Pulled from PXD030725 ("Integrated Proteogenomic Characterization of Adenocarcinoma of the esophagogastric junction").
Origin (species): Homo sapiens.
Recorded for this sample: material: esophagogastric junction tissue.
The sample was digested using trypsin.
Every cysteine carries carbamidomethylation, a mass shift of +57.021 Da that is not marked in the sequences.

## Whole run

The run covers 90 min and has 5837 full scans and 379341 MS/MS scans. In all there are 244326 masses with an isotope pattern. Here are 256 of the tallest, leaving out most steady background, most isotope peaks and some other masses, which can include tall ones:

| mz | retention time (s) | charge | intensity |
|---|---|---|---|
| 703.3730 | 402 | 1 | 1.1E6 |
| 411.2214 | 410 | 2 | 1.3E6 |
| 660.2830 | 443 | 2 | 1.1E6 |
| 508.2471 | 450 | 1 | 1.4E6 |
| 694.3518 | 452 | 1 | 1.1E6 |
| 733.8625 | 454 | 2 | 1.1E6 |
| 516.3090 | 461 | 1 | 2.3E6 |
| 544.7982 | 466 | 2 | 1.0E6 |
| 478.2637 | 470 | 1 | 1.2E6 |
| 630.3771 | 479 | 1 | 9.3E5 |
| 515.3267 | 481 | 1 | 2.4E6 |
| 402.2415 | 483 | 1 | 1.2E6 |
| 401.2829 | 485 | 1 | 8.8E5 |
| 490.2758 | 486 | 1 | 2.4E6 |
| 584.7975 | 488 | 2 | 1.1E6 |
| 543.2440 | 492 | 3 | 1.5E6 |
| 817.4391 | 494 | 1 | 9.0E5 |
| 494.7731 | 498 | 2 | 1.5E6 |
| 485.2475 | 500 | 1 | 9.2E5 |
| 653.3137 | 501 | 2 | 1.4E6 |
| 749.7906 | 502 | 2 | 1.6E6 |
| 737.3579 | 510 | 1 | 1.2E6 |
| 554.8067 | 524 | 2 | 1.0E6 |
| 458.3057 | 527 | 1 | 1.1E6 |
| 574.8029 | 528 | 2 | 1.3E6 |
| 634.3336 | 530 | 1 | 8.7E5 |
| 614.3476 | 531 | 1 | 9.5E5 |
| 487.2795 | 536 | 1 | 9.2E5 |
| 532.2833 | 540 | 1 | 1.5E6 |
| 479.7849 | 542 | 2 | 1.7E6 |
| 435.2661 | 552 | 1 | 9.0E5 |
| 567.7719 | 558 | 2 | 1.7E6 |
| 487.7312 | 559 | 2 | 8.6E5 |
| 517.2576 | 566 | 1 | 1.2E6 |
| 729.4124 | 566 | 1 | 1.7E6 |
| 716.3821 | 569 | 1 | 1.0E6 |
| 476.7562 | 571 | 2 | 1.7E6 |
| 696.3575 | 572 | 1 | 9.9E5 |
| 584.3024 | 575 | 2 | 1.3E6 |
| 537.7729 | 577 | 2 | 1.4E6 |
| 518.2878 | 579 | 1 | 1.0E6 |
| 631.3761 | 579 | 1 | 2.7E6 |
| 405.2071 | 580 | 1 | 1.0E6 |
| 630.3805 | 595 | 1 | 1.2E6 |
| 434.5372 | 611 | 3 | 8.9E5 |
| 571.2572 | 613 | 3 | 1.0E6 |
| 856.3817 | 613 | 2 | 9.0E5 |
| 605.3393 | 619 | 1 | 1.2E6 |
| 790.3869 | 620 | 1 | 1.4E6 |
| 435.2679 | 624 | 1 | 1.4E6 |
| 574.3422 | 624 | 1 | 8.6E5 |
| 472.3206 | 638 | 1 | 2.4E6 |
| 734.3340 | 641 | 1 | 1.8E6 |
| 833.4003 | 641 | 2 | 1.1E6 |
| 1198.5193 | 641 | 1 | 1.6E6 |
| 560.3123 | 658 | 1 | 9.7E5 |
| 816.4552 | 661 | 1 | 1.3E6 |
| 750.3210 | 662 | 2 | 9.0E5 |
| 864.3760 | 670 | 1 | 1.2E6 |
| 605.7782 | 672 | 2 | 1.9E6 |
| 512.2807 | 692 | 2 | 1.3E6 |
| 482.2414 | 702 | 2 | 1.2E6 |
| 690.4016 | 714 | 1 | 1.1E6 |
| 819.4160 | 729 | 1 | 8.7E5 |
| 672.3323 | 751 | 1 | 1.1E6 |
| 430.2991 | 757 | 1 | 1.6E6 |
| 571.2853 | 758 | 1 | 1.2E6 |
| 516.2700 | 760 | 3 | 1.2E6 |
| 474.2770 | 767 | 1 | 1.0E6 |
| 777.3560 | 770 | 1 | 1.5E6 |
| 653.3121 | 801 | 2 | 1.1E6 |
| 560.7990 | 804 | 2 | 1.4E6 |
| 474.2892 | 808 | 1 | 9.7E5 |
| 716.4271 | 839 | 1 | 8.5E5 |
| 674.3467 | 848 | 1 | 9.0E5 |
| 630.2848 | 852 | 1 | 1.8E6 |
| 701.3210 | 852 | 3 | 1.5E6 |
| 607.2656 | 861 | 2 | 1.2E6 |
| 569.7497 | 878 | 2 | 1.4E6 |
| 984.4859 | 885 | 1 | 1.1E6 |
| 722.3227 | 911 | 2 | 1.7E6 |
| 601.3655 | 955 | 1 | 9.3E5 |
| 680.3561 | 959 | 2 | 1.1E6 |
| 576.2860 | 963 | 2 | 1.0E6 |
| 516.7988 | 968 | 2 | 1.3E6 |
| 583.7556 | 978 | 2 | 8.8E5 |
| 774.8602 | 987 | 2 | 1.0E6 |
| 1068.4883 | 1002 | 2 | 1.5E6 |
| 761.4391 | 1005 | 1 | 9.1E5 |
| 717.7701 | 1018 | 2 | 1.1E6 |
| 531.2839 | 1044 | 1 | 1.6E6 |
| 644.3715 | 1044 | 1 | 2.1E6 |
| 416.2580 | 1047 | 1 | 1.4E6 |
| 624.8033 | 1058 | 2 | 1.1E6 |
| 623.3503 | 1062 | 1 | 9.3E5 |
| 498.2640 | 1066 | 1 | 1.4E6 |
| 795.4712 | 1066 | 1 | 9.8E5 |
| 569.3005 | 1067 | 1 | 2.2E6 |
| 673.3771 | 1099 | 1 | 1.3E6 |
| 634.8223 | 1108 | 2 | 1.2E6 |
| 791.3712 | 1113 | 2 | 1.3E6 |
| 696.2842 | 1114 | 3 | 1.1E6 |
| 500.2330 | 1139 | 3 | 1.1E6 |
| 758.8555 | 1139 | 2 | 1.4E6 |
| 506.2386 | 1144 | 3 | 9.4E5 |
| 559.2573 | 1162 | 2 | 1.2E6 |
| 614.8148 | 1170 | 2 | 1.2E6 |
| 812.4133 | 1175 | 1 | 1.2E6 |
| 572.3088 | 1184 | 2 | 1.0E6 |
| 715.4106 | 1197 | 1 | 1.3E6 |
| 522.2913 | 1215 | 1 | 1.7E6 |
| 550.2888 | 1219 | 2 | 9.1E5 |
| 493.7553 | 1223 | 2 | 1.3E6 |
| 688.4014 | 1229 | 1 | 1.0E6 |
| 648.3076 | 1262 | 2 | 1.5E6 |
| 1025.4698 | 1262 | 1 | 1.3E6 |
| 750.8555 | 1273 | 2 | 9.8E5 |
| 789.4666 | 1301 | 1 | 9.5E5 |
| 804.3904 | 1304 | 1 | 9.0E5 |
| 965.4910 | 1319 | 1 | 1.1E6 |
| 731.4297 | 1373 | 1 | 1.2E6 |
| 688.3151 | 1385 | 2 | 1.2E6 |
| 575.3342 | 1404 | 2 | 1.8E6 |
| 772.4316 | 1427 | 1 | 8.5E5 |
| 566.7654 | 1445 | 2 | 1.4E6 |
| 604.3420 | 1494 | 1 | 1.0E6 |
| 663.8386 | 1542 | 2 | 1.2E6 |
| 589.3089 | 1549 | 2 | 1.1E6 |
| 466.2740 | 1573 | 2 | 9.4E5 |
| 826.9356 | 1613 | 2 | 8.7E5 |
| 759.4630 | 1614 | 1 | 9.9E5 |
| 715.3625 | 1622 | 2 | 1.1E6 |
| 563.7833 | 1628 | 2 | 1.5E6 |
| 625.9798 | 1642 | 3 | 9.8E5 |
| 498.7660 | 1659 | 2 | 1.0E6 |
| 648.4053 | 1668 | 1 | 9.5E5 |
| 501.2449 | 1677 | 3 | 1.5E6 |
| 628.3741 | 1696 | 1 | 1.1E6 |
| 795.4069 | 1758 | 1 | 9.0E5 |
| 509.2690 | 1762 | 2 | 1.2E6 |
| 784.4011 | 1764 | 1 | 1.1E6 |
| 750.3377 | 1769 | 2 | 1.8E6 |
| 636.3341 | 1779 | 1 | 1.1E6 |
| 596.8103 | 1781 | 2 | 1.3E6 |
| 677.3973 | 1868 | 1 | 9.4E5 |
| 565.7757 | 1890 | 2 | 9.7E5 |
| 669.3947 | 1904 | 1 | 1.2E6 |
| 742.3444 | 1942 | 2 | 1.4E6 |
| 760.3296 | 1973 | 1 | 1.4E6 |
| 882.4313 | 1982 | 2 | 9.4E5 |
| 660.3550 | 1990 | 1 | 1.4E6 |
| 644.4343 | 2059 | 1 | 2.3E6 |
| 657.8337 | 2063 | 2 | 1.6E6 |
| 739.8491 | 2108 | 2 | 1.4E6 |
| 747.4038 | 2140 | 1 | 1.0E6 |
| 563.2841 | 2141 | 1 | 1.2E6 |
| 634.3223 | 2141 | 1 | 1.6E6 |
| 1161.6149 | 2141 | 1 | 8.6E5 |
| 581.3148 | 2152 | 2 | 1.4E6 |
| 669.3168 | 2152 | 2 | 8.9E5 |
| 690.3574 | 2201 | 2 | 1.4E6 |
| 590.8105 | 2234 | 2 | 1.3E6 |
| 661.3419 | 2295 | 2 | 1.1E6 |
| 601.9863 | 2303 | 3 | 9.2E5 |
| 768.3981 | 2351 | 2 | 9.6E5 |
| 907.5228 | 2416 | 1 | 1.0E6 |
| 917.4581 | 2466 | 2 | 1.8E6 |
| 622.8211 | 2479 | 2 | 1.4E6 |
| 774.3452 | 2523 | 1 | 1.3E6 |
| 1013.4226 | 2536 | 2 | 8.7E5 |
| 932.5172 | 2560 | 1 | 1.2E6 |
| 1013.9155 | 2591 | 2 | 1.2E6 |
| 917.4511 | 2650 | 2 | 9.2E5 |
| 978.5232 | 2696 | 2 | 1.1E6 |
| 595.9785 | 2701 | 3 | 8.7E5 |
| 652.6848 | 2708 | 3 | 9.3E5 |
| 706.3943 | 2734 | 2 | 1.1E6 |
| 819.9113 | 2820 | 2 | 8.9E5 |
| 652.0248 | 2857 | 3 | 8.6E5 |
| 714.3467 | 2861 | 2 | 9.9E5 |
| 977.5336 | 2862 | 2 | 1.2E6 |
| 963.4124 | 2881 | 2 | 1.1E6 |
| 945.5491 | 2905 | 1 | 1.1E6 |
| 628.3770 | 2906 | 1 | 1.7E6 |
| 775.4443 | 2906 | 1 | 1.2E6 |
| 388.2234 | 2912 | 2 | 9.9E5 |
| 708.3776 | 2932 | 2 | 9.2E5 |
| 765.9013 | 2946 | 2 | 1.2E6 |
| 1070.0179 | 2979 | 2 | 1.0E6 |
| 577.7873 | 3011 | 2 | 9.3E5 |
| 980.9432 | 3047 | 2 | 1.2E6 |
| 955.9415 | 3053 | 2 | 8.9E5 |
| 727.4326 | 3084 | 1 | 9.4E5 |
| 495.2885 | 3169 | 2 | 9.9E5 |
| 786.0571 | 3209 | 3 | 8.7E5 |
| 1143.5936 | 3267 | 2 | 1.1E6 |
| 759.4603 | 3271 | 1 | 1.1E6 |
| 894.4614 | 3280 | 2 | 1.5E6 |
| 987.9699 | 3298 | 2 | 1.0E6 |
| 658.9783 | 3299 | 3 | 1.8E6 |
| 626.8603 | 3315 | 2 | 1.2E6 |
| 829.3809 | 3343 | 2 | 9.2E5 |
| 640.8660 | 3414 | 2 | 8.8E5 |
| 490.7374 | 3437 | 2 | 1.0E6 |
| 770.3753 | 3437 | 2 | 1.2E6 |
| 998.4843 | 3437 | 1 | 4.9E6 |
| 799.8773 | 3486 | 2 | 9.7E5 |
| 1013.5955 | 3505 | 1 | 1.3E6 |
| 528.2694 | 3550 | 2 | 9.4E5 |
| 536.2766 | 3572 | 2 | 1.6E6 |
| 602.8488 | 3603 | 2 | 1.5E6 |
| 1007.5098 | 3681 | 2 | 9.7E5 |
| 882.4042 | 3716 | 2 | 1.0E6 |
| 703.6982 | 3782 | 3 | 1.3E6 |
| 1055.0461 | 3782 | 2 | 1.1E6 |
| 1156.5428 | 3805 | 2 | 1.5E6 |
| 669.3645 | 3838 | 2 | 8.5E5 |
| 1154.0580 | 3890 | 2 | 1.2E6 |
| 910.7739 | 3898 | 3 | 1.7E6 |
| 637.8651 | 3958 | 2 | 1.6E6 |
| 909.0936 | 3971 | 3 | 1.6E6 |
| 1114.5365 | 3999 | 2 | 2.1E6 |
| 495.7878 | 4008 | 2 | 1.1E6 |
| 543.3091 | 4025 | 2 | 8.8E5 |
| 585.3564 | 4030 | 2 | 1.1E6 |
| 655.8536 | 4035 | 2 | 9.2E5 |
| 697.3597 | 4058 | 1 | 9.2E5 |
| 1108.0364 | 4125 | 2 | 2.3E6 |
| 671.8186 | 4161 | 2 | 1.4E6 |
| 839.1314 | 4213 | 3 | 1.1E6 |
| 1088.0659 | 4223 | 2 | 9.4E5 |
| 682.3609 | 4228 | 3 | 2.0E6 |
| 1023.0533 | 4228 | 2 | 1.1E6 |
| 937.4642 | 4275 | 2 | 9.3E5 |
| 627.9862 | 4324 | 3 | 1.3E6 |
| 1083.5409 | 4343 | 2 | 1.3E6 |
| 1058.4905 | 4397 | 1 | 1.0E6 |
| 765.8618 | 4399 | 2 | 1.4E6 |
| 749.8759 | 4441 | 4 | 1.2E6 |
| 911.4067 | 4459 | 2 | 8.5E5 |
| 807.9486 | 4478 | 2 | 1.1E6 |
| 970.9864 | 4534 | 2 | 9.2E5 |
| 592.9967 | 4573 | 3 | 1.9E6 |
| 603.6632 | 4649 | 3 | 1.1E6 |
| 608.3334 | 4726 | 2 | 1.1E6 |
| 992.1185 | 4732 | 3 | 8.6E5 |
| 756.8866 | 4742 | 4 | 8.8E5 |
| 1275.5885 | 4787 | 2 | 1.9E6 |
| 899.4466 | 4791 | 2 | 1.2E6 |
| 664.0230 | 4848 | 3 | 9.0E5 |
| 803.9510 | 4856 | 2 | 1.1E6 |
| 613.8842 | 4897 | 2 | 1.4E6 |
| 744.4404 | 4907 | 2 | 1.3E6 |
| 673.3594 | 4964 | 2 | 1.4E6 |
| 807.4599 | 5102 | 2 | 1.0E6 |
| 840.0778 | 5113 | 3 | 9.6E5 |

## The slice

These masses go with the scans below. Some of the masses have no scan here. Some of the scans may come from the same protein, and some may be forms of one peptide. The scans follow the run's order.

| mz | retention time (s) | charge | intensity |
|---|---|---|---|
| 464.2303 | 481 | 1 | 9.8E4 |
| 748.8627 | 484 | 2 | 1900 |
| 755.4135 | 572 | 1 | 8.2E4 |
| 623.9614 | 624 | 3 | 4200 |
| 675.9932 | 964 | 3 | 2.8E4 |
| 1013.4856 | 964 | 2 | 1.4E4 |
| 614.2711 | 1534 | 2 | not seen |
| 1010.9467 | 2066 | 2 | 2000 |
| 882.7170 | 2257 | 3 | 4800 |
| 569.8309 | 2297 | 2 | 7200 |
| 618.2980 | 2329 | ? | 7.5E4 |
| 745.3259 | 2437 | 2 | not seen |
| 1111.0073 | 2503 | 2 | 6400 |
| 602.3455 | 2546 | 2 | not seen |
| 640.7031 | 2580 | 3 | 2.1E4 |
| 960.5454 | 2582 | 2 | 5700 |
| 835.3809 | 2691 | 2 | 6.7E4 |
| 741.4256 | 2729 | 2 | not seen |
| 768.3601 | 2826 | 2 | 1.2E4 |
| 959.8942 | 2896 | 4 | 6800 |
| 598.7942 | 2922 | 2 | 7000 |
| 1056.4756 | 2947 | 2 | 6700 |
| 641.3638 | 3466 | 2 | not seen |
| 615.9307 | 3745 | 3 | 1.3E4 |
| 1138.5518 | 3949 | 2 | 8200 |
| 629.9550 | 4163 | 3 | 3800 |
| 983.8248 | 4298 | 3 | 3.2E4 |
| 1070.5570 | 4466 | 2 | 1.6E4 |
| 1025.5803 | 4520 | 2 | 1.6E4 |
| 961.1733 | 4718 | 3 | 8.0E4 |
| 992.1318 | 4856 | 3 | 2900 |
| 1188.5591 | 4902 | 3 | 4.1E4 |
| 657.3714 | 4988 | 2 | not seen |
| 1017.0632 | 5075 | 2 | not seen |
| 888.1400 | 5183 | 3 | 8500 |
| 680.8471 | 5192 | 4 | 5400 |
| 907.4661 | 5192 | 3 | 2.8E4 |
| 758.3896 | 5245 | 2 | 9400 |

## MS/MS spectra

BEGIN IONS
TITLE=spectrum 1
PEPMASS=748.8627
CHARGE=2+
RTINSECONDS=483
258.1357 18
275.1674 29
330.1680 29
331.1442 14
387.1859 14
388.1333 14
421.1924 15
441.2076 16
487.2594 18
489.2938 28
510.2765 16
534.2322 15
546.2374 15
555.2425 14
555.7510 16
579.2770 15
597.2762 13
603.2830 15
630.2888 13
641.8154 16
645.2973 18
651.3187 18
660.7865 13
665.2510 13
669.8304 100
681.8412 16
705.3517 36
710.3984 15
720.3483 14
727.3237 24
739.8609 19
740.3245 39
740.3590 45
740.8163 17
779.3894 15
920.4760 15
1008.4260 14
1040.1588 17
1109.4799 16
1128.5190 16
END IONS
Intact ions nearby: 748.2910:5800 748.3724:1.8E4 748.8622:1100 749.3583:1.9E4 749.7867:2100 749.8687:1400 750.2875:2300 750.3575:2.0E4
Match: unassigned

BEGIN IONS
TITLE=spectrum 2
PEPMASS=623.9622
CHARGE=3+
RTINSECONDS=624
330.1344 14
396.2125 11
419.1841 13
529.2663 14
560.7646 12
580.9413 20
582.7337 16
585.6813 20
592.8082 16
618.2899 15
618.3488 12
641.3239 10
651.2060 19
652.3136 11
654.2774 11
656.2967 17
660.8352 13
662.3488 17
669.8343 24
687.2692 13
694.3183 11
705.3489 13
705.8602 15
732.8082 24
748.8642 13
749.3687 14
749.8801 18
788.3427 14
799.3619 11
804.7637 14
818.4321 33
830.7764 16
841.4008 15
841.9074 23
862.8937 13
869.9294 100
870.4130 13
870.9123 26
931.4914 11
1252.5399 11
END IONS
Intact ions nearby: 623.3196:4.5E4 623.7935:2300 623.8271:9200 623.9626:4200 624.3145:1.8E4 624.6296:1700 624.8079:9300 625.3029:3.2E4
Match: MGGQSAGPQHTEAETIQK
How sure: firm, 99%
Protein: General vesicular transport factor p115 (USO1, O60763)
Interpreted peaks:
582.7337  b12-NH3++
592.8082  y10++
618.2899  p-NH3+++
618.3488  y5
641.3239  y11++
660.8352  y12-H2O++
669.8343  y12++
705.3489  y13++
732.8082  b15-H2O++
748.8642  y14++
749.3687  y14++ 13C
818.4321  y7
841.4008  y16++
841.9074  y16++ 13C
869.9294  y17++
1252.5399  b13

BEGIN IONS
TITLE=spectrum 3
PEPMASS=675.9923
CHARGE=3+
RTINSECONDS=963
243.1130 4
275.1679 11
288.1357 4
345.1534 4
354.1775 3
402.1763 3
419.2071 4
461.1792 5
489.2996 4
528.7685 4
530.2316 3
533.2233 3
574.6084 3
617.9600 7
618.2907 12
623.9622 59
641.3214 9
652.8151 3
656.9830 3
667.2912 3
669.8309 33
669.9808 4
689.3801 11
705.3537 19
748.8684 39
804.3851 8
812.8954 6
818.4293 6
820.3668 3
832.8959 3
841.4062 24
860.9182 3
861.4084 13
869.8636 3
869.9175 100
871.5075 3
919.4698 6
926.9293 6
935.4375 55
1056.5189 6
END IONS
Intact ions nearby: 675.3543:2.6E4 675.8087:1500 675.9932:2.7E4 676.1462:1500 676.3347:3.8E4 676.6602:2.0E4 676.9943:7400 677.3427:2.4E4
Against scan 2, this peptide measures about 156.09 Da heavier. The peaks in common include that scan's y7, y11++, y12++, y13++, y14++, y16++ and y17++.
Match: GVMGGQSAGPQHTEAETIQK
How sure: firm, 99%
Protein: General vesicular transport factor p115 (USO1, O60763)
Interpreted peaks:
275.1679  y2
288.1357  b3
345.1534  b4
354.1775  int. AGPQ
402.1763  b5
489.2996  y4
528.7685  y9++
530.2316  b6
623.9622  y18+++
641.3214  y11++
656.9830  y19+++
669.8309  y12++
669.9808  p-H2O+++
689.3801  y6
705.3537  y13++
748.8684  y14++
804.3851  y15-NH3++
812.8954  y15++
818.4293  y7
832.8959  y16-NH3++
841.4062  y16++
860.9182  y17-H2O++
861.4084  y17-NH3++
869.9175  y17++
919.4698  y8
926.9293  y18-NH3++
935.4375  y18++
1056.5189  y9

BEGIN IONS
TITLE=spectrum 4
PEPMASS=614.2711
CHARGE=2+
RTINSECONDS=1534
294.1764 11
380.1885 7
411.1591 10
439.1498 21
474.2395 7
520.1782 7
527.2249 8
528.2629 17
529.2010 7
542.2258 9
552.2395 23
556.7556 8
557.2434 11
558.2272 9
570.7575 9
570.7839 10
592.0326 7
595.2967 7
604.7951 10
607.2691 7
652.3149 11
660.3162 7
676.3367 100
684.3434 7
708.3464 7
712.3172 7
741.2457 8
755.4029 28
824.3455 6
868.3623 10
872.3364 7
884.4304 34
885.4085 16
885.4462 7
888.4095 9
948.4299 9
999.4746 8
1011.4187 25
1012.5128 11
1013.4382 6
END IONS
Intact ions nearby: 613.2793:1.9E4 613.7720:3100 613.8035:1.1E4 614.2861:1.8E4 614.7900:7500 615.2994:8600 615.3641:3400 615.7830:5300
Match: NN[+0.9840]NSNQNFFK
How sure: speculative, 15%
Lower-ranked matches: N[+0.9840]NNSNQNFFK [speculative, 15%]; NNNSNQN[+0.9840]FFK [speculative, 10%]; NNNSNQ[+0.9840]NFFK [speculative, 5%]
Protein: General vesicular transport factor p115 (USO1, O60763), if the peptide is right
Interpreted peaks, taking the likeliest candidate:
294.1764  y2
557.2434  y9++
884.4304  y7

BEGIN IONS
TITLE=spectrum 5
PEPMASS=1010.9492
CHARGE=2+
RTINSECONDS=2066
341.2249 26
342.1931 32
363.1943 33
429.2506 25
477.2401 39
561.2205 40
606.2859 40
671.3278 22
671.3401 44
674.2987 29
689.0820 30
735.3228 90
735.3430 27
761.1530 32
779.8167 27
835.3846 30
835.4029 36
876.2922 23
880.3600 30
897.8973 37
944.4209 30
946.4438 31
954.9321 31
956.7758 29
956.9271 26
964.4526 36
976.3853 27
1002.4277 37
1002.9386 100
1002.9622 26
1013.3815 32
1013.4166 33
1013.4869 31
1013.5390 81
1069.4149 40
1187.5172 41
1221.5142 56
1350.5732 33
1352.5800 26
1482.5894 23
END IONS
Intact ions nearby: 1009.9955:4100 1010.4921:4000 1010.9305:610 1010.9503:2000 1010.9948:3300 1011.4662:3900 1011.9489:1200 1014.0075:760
Match: NIISNEEEEEVEENSTR
How sure: firm, 99%
Protein: General vesicular transport factor p115 (USO1, O60763)
Interpreted peaks:
341.2249  b3
363.1943  y3
477.2401  y4
606.2859  y5
671.3401  b6
735.3228  y6
1002.4277  p-NH3++
1187.5172  b10
1221.5142  y10
1350.5732  y11

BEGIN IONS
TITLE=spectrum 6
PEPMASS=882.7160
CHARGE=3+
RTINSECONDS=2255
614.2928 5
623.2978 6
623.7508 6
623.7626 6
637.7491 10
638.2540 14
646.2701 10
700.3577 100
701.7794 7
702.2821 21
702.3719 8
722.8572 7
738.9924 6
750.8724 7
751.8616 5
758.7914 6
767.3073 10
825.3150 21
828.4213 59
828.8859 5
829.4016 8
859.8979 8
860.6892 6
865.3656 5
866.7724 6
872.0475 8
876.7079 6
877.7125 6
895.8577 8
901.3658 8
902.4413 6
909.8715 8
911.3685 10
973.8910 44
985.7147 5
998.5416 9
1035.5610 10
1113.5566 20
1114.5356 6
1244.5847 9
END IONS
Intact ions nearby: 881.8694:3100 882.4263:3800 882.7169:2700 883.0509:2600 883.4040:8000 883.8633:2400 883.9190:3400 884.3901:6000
Match: DNQHQGSYSEGAQMN[+0.9840]GIQPEEIGR
How sure: good, 90%
Protein: General vesicular transport factor p115 (USO1, O60763)
Interpreted peaks:
614.2928  y11-NH3++
637.7491  b12++
638.2540  b12++ 13C
700.3577  y6
701.7794  b13++
750.8724  y14++
758.7914  b14-NH3++
767.3073  b7
828.4213  y7
876.7079  p-H2O+++
901.3658  b17-NH3++
909.8715  b17++
973.8910  b18++
998.5416  y9
1113.5566  y10
1244.5847  y11

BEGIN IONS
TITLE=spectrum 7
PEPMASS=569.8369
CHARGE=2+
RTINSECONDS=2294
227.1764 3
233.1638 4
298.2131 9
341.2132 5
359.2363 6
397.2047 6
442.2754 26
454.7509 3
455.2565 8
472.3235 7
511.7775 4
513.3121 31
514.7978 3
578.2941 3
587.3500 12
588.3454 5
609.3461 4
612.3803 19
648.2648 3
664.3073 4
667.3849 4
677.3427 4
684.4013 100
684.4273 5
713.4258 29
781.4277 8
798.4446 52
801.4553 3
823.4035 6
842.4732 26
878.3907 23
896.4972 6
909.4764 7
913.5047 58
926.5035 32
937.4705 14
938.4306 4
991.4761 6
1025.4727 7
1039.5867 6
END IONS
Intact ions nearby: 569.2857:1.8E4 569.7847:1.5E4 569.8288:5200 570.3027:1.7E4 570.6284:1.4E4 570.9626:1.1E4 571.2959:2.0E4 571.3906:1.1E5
Match: IVQGLGVMPPK
How sure: good, 90%
Protein: Nuclear factor related to kappa-B-binding protein (NFRKB, Q6P4R8)
Interpreted peaks:
341.2132  b3
781.4277  b8-NH3
798.4446  b8
909.4764  y9-NH3
926.5035  y9

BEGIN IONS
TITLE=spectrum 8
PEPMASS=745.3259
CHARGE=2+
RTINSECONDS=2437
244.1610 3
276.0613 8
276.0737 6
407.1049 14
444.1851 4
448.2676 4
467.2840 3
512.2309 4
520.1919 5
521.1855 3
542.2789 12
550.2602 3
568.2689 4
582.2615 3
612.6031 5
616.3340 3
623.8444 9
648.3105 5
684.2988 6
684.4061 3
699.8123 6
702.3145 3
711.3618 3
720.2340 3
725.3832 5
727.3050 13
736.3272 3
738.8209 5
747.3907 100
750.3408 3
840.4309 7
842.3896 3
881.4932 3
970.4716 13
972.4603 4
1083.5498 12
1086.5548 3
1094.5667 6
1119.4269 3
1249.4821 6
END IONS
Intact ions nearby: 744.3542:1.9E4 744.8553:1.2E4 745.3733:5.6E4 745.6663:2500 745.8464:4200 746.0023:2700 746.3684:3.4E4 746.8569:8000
Match: DCMLMSHLEEPK
How sure: good, 90%
Protein: Importin-11 (IPO11, Q9UI26)
Interpreted peaks:
244.1610  y2
276.0613  b2
407.1049  b3
520.1919  b4
542.2789  y9++
736.3272  p-H2O++
970.4716  y8
1083.5498  y9

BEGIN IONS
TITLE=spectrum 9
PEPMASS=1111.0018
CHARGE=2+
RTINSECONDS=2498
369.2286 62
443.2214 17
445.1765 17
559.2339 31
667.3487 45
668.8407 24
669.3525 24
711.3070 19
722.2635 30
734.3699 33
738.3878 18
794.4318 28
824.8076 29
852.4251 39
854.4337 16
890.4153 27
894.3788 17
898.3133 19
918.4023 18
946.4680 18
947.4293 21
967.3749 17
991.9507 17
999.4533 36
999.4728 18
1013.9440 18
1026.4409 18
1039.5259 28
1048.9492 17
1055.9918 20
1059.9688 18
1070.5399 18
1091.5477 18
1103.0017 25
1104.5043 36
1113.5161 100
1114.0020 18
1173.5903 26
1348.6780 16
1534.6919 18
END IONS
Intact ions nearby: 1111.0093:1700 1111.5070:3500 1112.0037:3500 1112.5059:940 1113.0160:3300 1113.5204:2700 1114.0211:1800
Match: GCQVNQDYFASVNAPSNPPR
How sure: fair, 75%
Protein: General vesicular transport factor p115 (USO1, O60763), if the peptide is right
Interpreted peaks:
369.2286  y3
559.2339  b5
667.3487  y6
738.3878  y7
852.4251  y8
1091.5477  y11-H2O

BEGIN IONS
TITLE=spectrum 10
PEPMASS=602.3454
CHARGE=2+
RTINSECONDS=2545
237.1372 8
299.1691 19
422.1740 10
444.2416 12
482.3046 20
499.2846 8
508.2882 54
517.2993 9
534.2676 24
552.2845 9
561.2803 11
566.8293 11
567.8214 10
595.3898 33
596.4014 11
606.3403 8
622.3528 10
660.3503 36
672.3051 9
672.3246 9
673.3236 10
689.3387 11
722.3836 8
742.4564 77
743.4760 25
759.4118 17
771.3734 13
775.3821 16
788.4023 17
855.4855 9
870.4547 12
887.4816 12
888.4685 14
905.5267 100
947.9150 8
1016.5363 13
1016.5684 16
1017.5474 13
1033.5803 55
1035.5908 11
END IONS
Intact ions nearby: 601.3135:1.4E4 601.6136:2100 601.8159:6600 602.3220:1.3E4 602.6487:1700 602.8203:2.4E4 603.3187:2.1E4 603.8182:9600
Match: AVQYFLHVVK
How sure: firm, 99%
Protein: Vacuolar protein sorting-associated protein 4B (VPS4B, O75351)
Interpreted peaks:
299.1691  b3
482.3046  y4
517.2993  y8++
561.2803  int. YFLH
566.8293  y9++
595.3898  y5
722.3836  b6
742.4564  y6
905.5267  y7
1016.5684  y8-NH3
1033.5803  y8

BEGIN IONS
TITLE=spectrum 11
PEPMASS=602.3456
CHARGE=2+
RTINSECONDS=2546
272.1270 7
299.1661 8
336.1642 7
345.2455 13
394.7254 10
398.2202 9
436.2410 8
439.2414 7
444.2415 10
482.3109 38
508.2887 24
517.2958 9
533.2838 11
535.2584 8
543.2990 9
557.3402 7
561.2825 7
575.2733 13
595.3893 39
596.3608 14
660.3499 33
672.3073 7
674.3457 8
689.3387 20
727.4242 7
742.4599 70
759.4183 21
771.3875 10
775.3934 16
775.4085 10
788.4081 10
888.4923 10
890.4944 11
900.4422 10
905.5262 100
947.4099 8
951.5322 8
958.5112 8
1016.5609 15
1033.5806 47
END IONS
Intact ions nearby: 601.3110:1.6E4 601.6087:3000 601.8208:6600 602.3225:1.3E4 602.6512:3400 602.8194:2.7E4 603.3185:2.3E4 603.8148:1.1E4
The same precursor as scan 10 and at about the same time. The peaks in common include that scan's b3, y4, y5, y6, y7, y8 and y8++.
Match: AVQYFLHVVK
How sure: firm, 99%
Protein: Vacuolar protein sorting-associated protein 4B (VPS4B, O75351)
Interpreted peaks:
299.1661  b3
345.2455  y3
398.2202  int. FLH
482.3109  y4
517.2958  y8++
561.2825  int. YFLH
595.3893  y5
742.4599  y6
888.4923  y7-NH3
905.5262  y7
958.5112  b8
1016.5609  y8-NH3
1033.5806  y8

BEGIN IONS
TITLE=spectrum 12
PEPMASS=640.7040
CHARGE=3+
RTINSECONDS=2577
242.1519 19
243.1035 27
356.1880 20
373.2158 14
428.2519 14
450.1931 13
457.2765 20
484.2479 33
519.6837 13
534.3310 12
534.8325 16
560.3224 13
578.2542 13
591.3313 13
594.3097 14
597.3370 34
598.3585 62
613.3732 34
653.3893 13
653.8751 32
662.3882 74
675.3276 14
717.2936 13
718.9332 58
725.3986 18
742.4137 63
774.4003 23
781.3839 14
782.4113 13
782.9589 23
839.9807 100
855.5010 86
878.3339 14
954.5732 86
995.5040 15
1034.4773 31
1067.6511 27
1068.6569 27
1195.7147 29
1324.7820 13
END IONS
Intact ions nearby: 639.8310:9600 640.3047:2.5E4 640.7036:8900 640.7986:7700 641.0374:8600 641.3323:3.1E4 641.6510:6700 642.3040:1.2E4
Match: LQNQLQGAIVIERPNVK
How sure: firm, 99%
Protein: Vacuolar protein sorting-associated protein 4B (VPS4B, O75351)
Interpreted peaks:
242.1519  b2
356.1880  b3
428.2519  y7++
457.2765  y4
484.2479  b4
534.3310  y9++
534.8325  y9++ 13C
560.3224  y15+++
597.3370  b5
598.3585  y11++
613.3732  y5
653.3893  y12-H2O++
653.8751  y12-NH3++
662.3882  y12++
718.9332  y13++
725.3986  b6
742.4137  y6
782.4113  b7
782.9589  y14++
839.9807  y15++
855.5010  y7
954.5732  y8
1067.6511  y9
1068.6569  y9 13C
1195.7147  y11

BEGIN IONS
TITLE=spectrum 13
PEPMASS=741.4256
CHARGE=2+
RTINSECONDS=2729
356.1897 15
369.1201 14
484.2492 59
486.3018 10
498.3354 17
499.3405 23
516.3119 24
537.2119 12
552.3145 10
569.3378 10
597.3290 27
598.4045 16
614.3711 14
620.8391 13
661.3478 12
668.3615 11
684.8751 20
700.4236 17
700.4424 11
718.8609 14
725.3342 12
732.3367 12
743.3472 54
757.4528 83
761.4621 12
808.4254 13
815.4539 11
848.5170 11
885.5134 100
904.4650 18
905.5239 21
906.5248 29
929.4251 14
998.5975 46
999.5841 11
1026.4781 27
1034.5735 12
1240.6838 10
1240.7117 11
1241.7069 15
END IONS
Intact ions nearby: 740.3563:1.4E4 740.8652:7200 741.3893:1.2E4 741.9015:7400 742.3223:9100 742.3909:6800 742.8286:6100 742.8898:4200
Compared with scan 12, the neutral mass is about 438.25 Da lighter. The peaks in common include scan 12's b3, b4 and b5. Moved by the same mass: that scan's y8 to 516.3119 (y4 here), y11 to 757.4528 (y7 here).
Match: LQNQLQGAIVIER
How sure: firm, 99%
Protein: Vacuolar protein sorting-associated protein 4B (VPS4B, O75351)
Interpreted peaks:
356.1897  b3
484.2492  b4
516.3119  y4
569.3378  a5
597.3290  b5
684.8751  y12++
700.4424  y6
757.4528  y7
885.5134  y8
998.5975  y9
1240.7117  y11
1241.7069  y11 13C

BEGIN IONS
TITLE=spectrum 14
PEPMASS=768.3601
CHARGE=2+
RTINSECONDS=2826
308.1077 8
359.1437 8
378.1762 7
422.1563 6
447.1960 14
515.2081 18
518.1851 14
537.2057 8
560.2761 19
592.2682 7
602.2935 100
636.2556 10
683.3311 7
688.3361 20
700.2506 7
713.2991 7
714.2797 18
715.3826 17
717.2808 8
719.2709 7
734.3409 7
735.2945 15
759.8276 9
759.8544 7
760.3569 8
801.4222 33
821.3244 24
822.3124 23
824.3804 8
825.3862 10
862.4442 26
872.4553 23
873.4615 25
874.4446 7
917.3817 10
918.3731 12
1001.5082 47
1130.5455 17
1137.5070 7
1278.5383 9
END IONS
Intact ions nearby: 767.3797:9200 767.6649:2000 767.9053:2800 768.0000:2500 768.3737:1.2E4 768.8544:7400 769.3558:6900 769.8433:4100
Match: AGNYEEALQLYQH
How sure: firm, 99%
Protein: Vacuolar protein sorting-associated protein 4B (VPS4B, O75351)
Interpreted peaks:
422.1563  int. YEE
447.1960  y3
518.1851  b5-NH3
560.2761  y4
688.3361  y5
717.2808  b7-H2O
735.2945  b7
759.8544  p-NH3++
760.3569  p-NH3++ 13C
801.4222  y6
872.4553  y7
873.4615  y7 13C
1001.5082  y8
1130.5455  y9

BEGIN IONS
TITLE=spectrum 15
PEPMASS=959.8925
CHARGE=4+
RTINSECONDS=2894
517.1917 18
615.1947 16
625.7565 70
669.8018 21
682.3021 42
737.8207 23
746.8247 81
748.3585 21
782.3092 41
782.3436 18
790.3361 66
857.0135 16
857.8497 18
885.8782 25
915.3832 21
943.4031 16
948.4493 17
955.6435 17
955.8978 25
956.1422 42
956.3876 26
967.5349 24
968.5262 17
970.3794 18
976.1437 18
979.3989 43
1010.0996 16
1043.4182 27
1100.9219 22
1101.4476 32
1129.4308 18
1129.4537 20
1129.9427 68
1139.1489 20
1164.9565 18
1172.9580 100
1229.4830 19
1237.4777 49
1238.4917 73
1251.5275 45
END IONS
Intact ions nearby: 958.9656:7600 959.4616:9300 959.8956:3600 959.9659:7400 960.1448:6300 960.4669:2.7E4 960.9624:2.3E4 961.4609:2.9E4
Match: DLGHPVEEEDELESGDQEDEDDESEDPGKDLDHI
How sure: tentative, 60%
Protein: General vesicular transport factor p115 (USO1, O60763), if the peptide is right
Interpreted peaks:
625.7565  b11++
682.3021  b12++
737.8207  b13-H2O++
746.8247  b13++
748.3585  b7
782.3092  y21+++
790.3361  b14++
955.6435  p-NH3++++
955.8978  p-NH3++++ 13C
956.1422  p-NH3++++ 13C2
956.3876  p-NH3++++ 13C3
970.3794  y17-H2O++
979.3989  y17++
1043.4182  y18++
1100.9219  y19++
1129.4537  y20++
1172.9580  y21++
1237.4777  y22++

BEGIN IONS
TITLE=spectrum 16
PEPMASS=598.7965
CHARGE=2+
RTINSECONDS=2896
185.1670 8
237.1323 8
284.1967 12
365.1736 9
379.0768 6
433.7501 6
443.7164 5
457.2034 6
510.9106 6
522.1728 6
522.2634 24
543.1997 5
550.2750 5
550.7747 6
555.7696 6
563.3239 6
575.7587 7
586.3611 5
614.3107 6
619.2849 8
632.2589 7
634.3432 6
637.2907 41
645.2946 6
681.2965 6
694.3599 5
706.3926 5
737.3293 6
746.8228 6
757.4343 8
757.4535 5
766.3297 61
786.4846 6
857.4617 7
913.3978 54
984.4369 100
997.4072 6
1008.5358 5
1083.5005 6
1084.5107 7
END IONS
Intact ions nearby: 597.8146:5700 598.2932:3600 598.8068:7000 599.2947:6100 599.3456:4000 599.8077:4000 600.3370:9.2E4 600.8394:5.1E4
Match: IVAFEN[+0.9840]AFER
How sure: firm, 99%
Protein: General vesicular transport factor p115 (USO1, O60763)
Interpreted peaks:
284.1967  b3
457.2034  y7++
522.2634  y4
619.2849  y5-H2O
637.2907  y5
766.3297  y6
913.3978  y7
984.4369  y8
1083.5005  y9
1084.5107  y9 13C

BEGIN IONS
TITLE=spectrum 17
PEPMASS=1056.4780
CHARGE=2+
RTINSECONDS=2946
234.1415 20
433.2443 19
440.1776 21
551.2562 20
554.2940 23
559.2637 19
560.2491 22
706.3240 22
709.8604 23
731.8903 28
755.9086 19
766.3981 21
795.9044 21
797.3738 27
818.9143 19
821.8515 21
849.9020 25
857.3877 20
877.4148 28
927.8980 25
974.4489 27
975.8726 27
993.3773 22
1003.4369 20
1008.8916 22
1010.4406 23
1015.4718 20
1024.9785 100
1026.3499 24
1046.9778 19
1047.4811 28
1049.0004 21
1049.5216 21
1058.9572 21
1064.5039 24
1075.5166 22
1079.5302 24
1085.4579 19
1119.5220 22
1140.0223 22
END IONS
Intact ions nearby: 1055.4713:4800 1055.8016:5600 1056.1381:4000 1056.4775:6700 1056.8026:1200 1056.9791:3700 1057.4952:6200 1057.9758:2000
Match: M[+15.9949]KPWFEVGDENSGWSAQK
How sure: tentative, 60%
Protein: General vesicular transport factor p115 (USO1, O60763), if the peptide is right
Interpreted peaks:
433.2443  y4
559.2637  b4
706.3240  b5
877.4148  y8
974.4489  b8-NH3
1047.4811  p-H2O++

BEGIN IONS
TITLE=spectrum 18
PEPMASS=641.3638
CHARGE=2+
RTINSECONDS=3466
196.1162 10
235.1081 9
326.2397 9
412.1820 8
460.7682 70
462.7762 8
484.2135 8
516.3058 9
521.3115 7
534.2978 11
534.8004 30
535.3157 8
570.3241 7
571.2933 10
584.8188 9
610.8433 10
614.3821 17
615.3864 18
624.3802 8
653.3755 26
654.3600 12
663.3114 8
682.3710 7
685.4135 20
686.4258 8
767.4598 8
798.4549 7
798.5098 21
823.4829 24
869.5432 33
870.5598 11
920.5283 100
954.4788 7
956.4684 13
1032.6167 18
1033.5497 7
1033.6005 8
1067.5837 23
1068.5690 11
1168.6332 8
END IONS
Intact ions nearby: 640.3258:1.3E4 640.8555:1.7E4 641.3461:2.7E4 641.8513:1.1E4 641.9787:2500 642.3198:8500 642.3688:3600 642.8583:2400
Match: ITFPGLHELVR
How sure: firm, 99%
Protein: Tyrosine-protein kinase Lck (LCK, P06239)
Interpreted peaks:
460.7682  y8++
516.3058  y4
534.2978  y9++
584.8188  y10++
653.3755  y5
823.4829  y7
920.5283  y8
1067.5837  y9
1168.6332  y10

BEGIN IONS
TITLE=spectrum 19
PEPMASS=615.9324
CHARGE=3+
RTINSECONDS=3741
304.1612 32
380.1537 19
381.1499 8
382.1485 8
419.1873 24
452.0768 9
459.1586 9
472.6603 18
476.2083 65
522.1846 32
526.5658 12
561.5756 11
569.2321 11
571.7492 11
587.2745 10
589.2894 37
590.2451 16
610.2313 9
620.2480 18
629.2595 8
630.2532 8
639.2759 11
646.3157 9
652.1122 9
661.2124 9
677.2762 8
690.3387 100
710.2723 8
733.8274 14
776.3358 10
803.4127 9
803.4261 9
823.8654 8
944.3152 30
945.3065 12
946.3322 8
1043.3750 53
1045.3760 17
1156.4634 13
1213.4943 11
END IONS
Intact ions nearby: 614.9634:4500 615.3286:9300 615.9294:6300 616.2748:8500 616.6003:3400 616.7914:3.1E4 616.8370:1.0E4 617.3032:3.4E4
Match: not identified

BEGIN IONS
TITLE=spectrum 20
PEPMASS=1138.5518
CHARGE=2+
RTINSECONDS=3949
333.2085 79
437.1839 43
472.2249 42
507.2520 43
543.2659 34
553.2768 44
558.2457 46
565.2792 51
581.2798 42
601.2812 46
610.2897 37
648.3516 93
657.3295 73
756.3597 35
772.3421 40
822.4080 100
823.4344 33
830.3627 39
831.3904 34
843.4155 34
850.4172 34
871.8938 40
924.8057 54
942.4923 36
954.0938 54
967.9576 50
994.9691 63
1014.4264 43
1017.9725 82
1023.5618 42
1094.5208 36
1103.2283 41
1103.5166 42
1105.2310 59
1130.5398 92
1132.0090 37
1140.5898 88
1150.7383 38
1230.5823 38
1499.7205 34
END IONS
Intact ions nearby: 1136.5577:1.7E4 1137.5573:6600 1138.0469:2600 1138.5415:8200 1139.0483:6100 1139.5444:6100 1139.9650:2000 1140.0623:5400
Match: AVATEANN[+0.9840]STFFSISSSDLVSK
How sure: speculative, 35%
Lower-ranked matches: AVATEAN[+0.9840]NSTFFSISSSDLVSK [speculative, 10%]
Protein: Vacuolar protein sorting-associated protein 4B (VPS4B, O75351), if the peptide is right
Interpreted peaks, taking the likeliest candidate:
333.2085  y3
543.2659  b6
648.3516  y6
657.3295  b7
772.3421  b8
822.4080  y8
1017.9725  y19++
1094.5208  y21-NH3++

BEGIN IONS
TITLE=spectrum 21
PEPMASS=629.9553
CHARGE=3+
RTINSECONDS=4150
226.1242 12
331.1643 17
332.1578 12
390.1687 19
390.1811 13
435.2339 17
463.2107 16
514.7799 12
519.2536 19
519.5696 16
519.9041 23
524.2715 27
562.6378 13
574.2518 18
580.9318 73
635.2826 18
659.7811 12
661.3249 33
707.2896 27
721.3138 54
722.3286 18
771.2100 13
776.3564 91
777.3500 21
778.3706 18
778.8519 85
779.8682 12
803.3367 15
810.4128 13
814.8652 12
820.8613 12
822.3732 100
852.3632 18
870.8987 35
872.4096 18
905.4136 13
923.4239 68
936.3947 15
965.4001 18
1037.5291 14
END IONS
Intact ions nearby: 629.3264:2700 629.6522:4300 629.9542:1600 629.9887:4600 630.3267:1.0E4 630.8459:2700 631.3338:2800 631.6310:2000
Match: FPSPEYMIFDHEFTK
How sure: firm, 99%
Protein: General vesicular transport factor p115 (USO1, O60763)
Interpreted peaks:
331.1643  y5++
332.1578  b3
519.5696  y12+++
519.9041  y12+++ 13C
524.2715  y4
574.2518  int. PSPEY
580.9318  y14+++
661.3249  y5
721.3138  b6
776.3564  y6
778.8519  y12++
820.8613  b13++
822.3732  y13++
852.3632  b7
870.8987  y14++
905.4136  y7-H2O
923.4239  y7

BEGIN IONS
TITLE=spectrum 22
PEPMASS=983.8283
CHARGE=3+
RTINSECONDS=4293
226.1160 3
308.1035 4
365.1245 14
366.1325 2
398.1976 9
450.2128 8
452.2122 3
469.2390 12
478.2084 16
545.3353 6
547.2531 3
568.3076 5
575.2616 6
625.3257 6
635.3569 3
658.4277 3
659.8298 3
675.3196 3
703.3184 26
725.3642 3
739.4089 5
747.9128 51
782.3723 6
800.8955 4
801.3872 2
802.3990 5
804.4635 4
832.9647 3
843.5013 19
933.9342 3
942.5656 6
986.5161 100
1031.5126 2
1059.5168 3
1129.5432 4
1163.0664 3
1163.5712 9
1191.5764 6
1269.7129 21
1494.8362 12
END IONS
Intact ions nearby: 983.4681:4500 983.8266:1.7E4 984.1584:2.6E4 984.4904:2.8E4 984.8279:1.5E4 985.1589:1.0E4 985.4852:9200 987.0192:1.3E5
Match: [+42.0106]-AAAAAAVGPGAGGAGSAVPGGAGPCATVSVFPGAR
How sure: tentative, 60%
Protein: Histone-arginine methyltransferase CARM1 (CARM1, Q86X55), if the peptide is right
Interpreted peaks:
398.1976  b5
469.2390  b6
568.3076  b7
625.3257  b8
659.8298  y13++
800.8955  y17++
1163.0664  y27++
1191.5764  y28++

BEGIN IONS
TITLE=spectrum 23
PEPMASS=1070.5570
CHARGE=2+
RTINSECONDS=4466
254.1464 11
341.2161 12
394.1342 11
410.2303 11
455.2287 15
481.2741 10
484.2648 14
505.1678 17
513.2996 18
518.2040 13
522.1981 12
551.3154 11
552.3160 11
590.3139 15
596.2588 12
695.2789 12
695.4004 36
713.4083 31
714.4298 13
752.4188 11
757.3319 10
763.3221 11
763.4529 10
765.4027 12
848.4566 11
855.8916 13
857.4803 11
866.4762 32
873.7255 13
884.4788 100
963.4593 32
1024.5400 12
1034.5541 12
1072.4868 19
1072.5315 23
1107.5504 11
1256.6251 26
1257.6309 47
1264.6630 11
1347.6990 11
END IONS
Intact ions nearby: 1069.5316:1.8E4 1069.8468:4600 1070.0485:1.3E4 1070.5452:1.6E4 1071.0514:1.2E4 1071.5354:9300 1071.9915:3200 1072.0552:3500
Match: VQLATSIGNPPVSLLQQCTN
How sure: good, 90%
Protein: General vesicular transport factor p115 (USO1, O60763)
Interpreted peaks:
341.2161  b3
394.1342  y3
505.1678  y4-NH3
513.2996  b5
522.1981  y4
695.4004  b7-H2O
713.4083  b7
752.4188  b8-H2O
763.3221  y6
866.4762  b9-H2O
884.4788  b9
963.4593  y8
1256.6251  y11
1264.6630  b13

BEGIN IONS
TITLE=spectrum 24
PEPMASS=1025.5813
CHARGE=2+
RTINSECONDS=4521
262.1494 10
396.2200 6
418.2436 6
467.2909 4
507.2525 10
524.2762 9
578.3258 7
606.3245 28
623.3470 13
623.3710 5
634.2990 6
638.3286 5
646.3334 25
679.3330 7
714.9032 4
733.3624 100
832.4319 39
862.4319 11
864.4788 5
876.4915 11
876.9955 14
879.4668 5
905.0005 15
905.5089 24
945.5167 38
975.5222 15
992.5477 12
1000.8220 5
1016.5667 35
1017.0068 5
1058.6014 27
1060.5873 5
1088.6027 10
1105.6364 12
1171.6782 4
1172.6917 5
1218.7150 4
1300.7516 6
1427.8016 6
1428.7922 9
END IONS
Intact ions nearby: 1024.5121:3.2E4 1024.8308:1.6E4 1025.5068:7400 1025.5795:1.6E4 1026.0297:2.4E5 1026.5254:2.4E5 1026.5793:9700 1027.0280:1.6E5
Match: QLGPQVQQIILVSPMGVSR
How sure: firm, 99%
Protein: General vesicular transport factor p115 (USO1, O60763)
Interpreted peaks:
262.1494  y2
396.2200  b4
418.2436  y4
507.2525  b5-NH3
524.2762  b5
606.3245  b6-NH3
623.3470  b6
646.3334  y6
733.3624  y7
832.4319  y8
862.4319  b8-NH3
876.4915  y16++
876.9955  y16++ 13C
879.4668  b8
905.0005  y17++
905.5089  y17++ 13C
945.5167  y9
975.5222  b9-NH3
992.5477  b9
1016.5667  p-H2O++
1058.6014  y10
1088.6027  b10-NH3
1105.6364  b10
1171.6782  y11
1172.6917  y11 13C
1218.7150  b11
1300.7516  b12-NH3
1427.8016  y13

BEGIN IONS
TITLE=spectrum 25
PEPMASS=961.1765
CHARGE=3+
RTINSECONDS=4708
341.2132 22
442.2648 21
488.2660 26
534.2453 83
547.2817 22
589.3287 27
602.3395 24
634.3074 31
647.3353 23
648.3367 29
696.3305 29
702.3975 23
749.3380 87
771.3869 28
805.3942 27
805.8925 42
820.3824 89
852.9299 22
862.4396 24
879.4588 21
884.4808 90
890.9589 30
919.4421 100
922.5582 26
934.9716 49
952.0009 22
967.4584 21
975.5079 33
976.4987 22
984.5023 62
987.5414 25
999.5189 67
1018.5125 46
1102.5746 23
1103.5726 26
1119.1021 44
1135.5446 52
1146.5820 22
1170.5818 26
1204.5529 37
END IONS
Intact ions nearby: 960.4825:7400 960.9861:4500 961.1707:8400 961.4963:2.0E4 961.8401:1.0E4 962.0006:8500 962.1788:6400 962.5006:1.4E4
Against scan 23, the neutral mass is about 741.41 Da heavier. Shared peaks include scan 23's b3 and b9. Shifted by that mass: scan 23's y3 to 1135.5446 (y10 here).
Match: VQLATSIGNPPVSLLQQCTNILSQGDK
How sure: good, 90%
Protein: a variant or close relative of General vesicular transport factor p115 (USO1, O60763)
Interpreted peaks:
341.2132  b3
442.2648  int. SLLQ
534.2453  y5
647.3353  y6
696.3305  y12++
852.9299  y15++
884.4808  b9
975.5079  y9
999.5189  y18++
1135.5446  y10

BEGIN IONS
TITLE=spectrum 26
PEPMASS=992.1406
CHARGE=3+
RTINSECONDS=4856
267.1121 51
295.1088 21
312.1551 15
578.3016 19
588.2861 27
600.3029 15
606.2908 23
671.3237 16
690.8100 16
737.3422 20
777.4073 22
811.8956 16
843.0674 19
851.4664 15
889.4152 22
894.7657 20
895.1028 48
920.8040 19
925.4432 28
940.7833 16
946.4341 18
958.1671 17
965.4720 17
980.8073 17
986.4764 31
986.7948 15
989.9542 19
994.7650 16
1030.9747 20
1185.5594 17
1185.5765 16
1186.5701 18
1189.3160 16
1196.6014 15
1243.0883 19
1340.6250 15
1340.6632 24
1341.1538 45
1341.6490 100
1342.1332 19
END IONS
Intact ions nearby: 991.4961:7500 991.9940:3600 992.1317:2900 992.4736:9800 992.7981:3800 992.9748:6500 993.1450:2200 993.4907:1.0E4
Match: M[+15.9949]FPTIGDVHLAPFTDEQLYMEQFTK
How sure: speculative, 25%
Protein: Histone-arginine methyltransferase CARM1 (CARM1, Q86X55), if the peptide is right
Interpreted peaks:
267.1121  a2
295.1088  b2
578.3016  a5
588.2861  b5-H2O
606.2908  b5
946.4341  y7
986.4764  p-NH3+++
1340.6632  y23++
1341.1538  y23++ 13C
1341.6490  y23++ 13C2

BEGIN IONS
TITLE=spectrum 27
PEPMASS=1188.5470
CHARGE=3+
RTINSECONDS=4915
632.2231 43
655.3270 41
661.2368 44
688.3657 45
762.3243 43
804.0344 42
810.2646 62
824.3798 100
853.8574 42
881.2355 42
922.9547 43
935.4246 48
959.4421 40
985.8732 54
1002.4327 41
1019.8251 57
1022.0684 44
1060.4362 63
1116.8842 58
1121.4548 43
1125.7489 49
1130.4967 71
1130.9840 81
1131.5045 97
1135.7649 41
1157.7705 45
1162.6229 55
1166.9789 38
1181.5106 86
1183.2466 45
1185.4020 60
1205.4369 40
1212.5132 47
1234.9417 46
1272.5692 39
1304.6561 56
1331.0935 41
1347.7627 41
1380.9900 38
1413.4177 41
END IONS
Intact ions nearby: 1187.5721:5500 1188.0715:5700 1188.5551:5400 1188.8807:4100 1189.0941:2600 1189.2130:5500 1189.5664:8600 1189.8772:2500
Match: ADPNHLVDDLLTPCSPGDPGAIEMTWMDVPGDK
How sure: tentative, 60%
Protein: Vacuolar protein sorting-associated protein 4B (VPS4B, O75351), if the peptide is right
Interpreted peaks:
959.4421  b18++
1130.4967  y21++
1304.6561  b12

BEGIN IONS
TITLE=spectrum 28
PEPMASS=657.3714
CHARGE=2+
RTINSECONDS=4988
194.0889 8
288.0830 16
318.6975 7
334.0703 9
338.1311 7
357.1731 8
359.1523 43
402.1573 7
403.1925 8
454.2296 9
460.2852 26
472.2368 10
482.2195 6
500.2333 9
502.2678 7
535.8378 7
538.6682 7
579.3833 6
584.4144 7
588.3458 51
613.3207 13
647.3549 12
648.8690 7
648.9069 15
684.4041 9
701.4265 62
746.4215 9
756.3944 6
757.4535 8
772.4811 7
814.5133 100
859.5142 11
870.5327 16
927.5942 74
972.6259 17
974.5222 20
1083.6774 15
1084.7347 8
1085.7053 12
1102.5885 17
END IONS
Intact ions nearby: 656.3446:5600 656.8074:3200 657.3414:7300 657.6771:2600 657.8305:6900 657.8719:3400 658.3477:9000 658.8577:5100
Match: N[+0.9840]DGVLLLQALTR
How sure: good, 95%
Protein: General vesicular transport factor p115 (USO1, O60763)
Interpreted peaks:
288.0830  b3
460.2852  y4
472.2368  a5
482.2195  b5-H2O
500.2333  b5
588.3458  y5
613.3207  b6
648.8690  p-NH3++
684.4041  y6-NH3
701.4265  y6
814.5133  y7
927.5942  y8
1083.6774  y10

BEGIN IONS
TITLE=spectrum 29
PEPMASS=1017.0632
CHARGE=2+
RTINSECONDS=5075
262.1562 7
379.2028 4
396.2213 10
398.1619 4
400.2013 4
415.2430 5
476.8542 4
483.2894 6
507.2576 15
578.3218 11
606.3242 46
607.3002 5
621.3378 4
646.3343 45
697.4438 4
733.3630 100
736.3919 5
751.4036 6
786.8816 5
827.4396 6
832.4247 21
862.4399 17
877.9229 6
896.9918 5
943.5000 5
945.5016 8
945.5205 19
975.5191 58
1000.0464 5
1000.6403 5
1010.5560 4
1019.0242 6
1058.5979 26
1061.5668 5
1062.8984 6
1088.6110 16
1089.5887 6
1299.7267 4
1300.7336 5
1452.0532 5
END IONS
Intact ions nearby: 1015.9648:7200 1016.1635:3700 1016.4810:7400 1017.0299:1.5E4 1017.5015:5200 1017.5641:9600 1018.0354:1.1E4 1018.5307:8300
Against scan 24, the neutral mass is about 17.04 Da lighter. The peaks in common include that scan's y2, y6, y7, y8, y9 and y10. Moved by the same mass: scan 24's b6 to 606.3242, b8 to 862.4399, b9 to 975.5191, b10 to 1088.6110.
Match: [-17.0265]-QLGPQVQQIILVSPMGVSR
How sure: firm, 99%
Protein: General vesicular transport factor p115 (USO1, O60763)
Interpreted peaks:
262.1562  y2
379.2028  b4
396.2213  int. LGPQ
483.2894  int. QQII
507.2576  b5
606.3242  b6
646.3343  y6
733.3630  y7
832.4247  y8
862.4399  b8
945.5205  y9
975.5191  b9
1058.5979  y10
1088.6110  b10
1299.7267  y12
1300.7336  y12 13C

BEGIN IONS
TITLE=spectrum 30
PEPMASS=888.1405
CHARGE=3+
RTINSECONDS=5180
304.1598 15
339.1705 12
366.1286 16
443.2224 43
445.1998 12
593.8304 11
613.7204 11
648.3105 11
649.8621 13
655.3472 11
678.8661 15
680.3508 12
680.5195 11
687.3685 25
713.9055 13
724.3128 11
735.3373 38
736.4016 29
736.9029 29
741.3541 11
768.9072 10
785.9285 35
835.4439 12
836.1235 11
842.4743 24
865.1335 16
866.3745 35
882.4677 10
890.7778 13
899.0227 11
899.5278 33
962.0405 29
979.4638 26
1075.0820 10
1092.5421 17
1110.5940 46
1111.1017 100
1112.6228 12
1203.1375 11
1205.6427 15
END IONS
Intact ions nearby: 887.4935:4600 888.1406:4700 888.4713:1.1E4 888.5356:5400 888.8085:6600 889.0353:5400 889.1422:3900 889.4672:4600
Match: ASVNAPSNPPRPAIVVLLMSMVNER
How sure: good, 90%
Protein: General vesicular transport factor p115 (USO1, O60763)
Interpreted peaks:
304.1598  y2
443.2224  b5
648.3105  y5
724.3128  b8-NH3
735.3373  y6
736.4016  b15++
736.9029  b15++ 13C
741.3541  b8
785.9285  b16++
835.4439  y23+++
842.4743  b17++
866.3745  y7
882.4677  p-NH3+++
899.0227  b18++
979.4638  y8
1092.5421  y9
1110.5940  y20++
1111.1017  y20++ 13C
1203.1375  y22++

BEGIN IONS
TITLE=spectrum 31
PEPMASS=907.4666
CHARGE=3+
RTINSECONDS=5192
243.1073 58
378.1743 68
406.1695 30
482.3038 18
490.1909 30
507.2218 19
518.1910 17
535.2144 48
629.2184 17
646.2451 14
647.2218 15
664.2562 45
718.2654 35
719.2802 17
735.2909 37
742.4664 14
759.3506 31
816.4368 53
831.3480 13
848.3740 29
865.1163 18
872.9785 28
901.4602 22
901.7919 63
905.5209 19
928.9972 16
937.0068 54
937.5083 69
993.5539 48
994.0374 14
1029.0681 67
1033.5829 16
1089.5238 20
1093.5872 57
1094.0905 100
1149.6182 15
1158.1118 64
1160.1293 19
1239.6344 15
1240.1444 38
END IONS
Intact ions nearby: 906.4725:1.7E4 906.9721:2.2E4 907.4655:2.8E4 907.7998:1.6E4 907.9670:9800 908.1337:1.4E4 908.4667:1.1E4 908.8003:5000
Relative to scan 11, the neutral mass is about 1516.70 Da heavier. Recurring here: that scan's y4, y6, y7 and y8.
Match: AGNYEEALQLYQHAVQYFLHVVK
How sure: firm, 99%
Protein: Vacuolar protein sorting-associated protein 4B (VPS4B, O75351)
Interpreted peaks:
243.1073  b3
378.1743  a4
406.1695  b4
482.3038  y4
507.2218  a5
518.1910  b5-NH3
535.2144  b5
646.2451  b6-H2O
647.2218  b6-NH3
664.2562  b6
718.2654  b7-NH3
735.2909  b7
742.4664  y6
759.3506  b13++
816.4368  y13++
831.3480  b8-NH3
848.3740  b8
872.9785  y14++
901.4602  p-H2O+++
901.7919  p-NH3+++
905.5209  y7
937.0068  y15++
937.5083  y15++ 13C
993.5539  y16++
1029.0681  y17++
1033.5829  y8
1089.5238  b10
1093.5872  y18++
1094.0905  y18++ 13C
1158.1118  y19++
1239.6344  y20++
1240.1444  y20++ 13C

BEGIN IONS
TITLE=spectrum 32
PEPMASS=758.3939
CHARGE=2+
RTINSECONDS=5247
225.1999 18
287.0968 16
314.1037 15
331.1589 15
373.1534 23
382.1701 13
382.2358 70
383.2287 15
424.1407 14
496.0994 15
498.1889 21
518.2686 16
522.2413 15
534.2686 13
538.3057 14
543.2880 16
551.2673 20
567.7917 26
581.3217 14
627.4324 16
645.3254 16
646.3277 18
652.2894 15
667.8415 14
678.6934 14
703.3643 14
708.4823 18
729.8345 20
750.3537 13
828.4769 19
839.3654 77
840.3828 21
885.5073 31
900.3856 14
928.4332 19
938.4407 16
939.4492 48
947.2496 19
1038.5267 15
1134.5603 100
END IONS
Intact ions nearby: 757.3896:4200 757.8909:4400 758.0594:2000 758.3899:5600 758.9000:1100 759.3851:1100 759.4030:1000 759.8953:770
Match: [+26.0157]-LLEPVVSMSDMLR
How sure: tentative, 40%
Protein: Vacuolar protein sorting-associated protein 4B (VPS4B, O75351), if the peptide is right
Interpreted peaks:
225.1999  a2
382.2358  b3
383.2287  int. PVVS
534.2686  y4
567.7917  y10++
839.3654  y7
938.4407  y8
1134.5603  y10

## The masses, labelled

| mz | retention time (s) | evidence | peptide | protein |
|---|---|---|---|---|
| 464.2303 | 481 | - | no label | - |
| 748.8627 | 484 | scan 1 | no label | - |
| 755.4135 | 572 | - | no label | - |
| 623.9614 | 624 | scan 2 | MGGQSAGPQHTEAETIQK | USO1 |
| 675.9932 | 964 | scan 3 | GVMGGQSAGPQHTEAETIQK | USO1 |
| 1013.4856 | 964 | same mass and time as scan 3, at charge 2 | GVMGGQSAGPQHTEAETIQK | USO1 |
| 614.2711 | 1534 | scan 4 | NN[+0.9840]NSNQNFFK (only a guess) | USO1, if the peptide is right |
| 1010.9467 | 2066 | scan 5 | NIISNEEEEEVEENSTR | USO1 |
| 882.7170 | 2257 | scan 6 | DNQHQGSYSEGAQMN[+0.9840]GIQPEEIGR | USO1 |
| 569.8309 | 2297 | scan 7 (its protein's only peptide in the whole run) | IVQGLGVMPPK | NFRKB (rests on one peptide) |
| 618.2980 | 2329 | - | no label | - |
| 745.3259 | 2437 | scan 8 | DCMLMSHLEEPK | IPO11 |
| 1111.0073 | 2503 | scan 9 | GCQVNQDYFASVNAPSNPPR (uncertain) | USO1, if the peptide is right |
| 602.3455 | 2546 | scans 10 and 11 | AVQYFLHVVK | VPS4B |
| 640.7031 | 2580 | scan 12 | LQNQLQGAIVIERPNVK | VPS4B |
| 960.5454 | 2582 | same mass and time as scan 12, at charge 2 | LQNQLQGAIVIERPNVK | VPS4B |
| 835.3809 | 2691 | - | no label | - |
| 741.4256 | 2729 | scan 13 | LQNQLQGAIVIER | VPS4B |
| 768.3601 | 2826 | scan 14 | AGNYEEALQLYQH | VPS4B |
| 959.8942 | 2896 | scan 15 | DLGHPVEEEDELESGDQEDEDDESEDPGKDLDHI (uncertain) | USO1, if the peptide is right |
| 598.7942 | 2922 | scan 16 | IVAFEN[+0.9840]AFER | USO1 |
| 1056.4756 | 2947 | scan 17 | M[+15.9949]KPWFEVGDENSGWSAQK (uncertain) | USO1, if the peptide is right |
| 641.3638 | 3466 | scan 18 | ITFPGLHELVR | LCK |
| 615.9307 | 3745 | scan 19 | no label | - |
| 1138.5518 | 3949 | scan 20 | AVATEANN[+0.9840]STFFSISSSDLVSK (only a guess) | VPS4B, if the peptide is right |
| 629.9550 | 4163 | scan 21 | FPSPEYMIFDHEFTK | USO1 |
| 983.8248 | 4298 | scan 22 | [+42.0106]-AAAAAAVGPGAGGAGSAVPGGAGPCATVSVFPGAR (uncertain) | CARM1, if the peptide is right |
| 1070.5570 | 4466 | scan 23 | VQLATSIGNPPVSLLQQCTN | USO1 |
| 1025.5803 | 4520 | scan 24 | QLGPQVQQIILVSPMGVSR | USO1 |
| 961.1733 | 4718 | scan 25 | VQLATSIGNPPVSLLQQCTNILSQGDK | a variant or close relative of USO1 |
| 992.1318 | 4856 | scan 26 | M[+15.9949]FPTIGDVHLAPFTDEQLYMEQFTK (only a guess) | CARM1, if the peptide is right |
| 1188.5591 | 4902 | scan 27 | ADPNHLVDDLLTPCSPGDPGAIEMTWMDVPGDK (uncertain) | VPS4B, if the peptide is right |
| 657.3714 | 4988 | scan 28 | N[+0.9840]DGVLLLQALTR | USO1 |
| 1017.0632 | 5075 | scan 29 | [-17.0265]-QLGPQVQQIILVSPMGVSR | USO1 |
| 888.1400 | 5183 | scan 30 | ASVNAPSNPPRPAIVVLLMSMVNER | USO1 |
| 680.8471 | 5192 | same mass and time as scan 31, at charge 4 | AGNYEEALQLYQHAVQYFLHVVK | VPS4B |
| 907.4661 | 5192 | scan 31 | AGNYEEALQLYQHAVQYFLHVVK | VPS4B |
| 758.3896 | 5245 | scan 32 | [+26.0157]-LLEPVVSMSDMLR (only a guess) | VPS4B, if the peptide is right |

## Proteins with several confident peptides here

- Scans 2, 3, 5, 6, 16, 21, 23, 24, 25, 28, 29 and 30: 11 peptides of General vesicular transport factor p115 (USO1, O60763) or of its close relatives. Scans 4, 9, 15 and 17 may belong here too.
- Scans 10, 11, 12, 13, 14 and 31: 5 peptides of Vacuolar protein sorting-associated protein 4B (VPS4B, O75351). These scans cover residues 24-46 and 116-132 of its 444 residues. Scans 20, 27 and 32 may belong here too.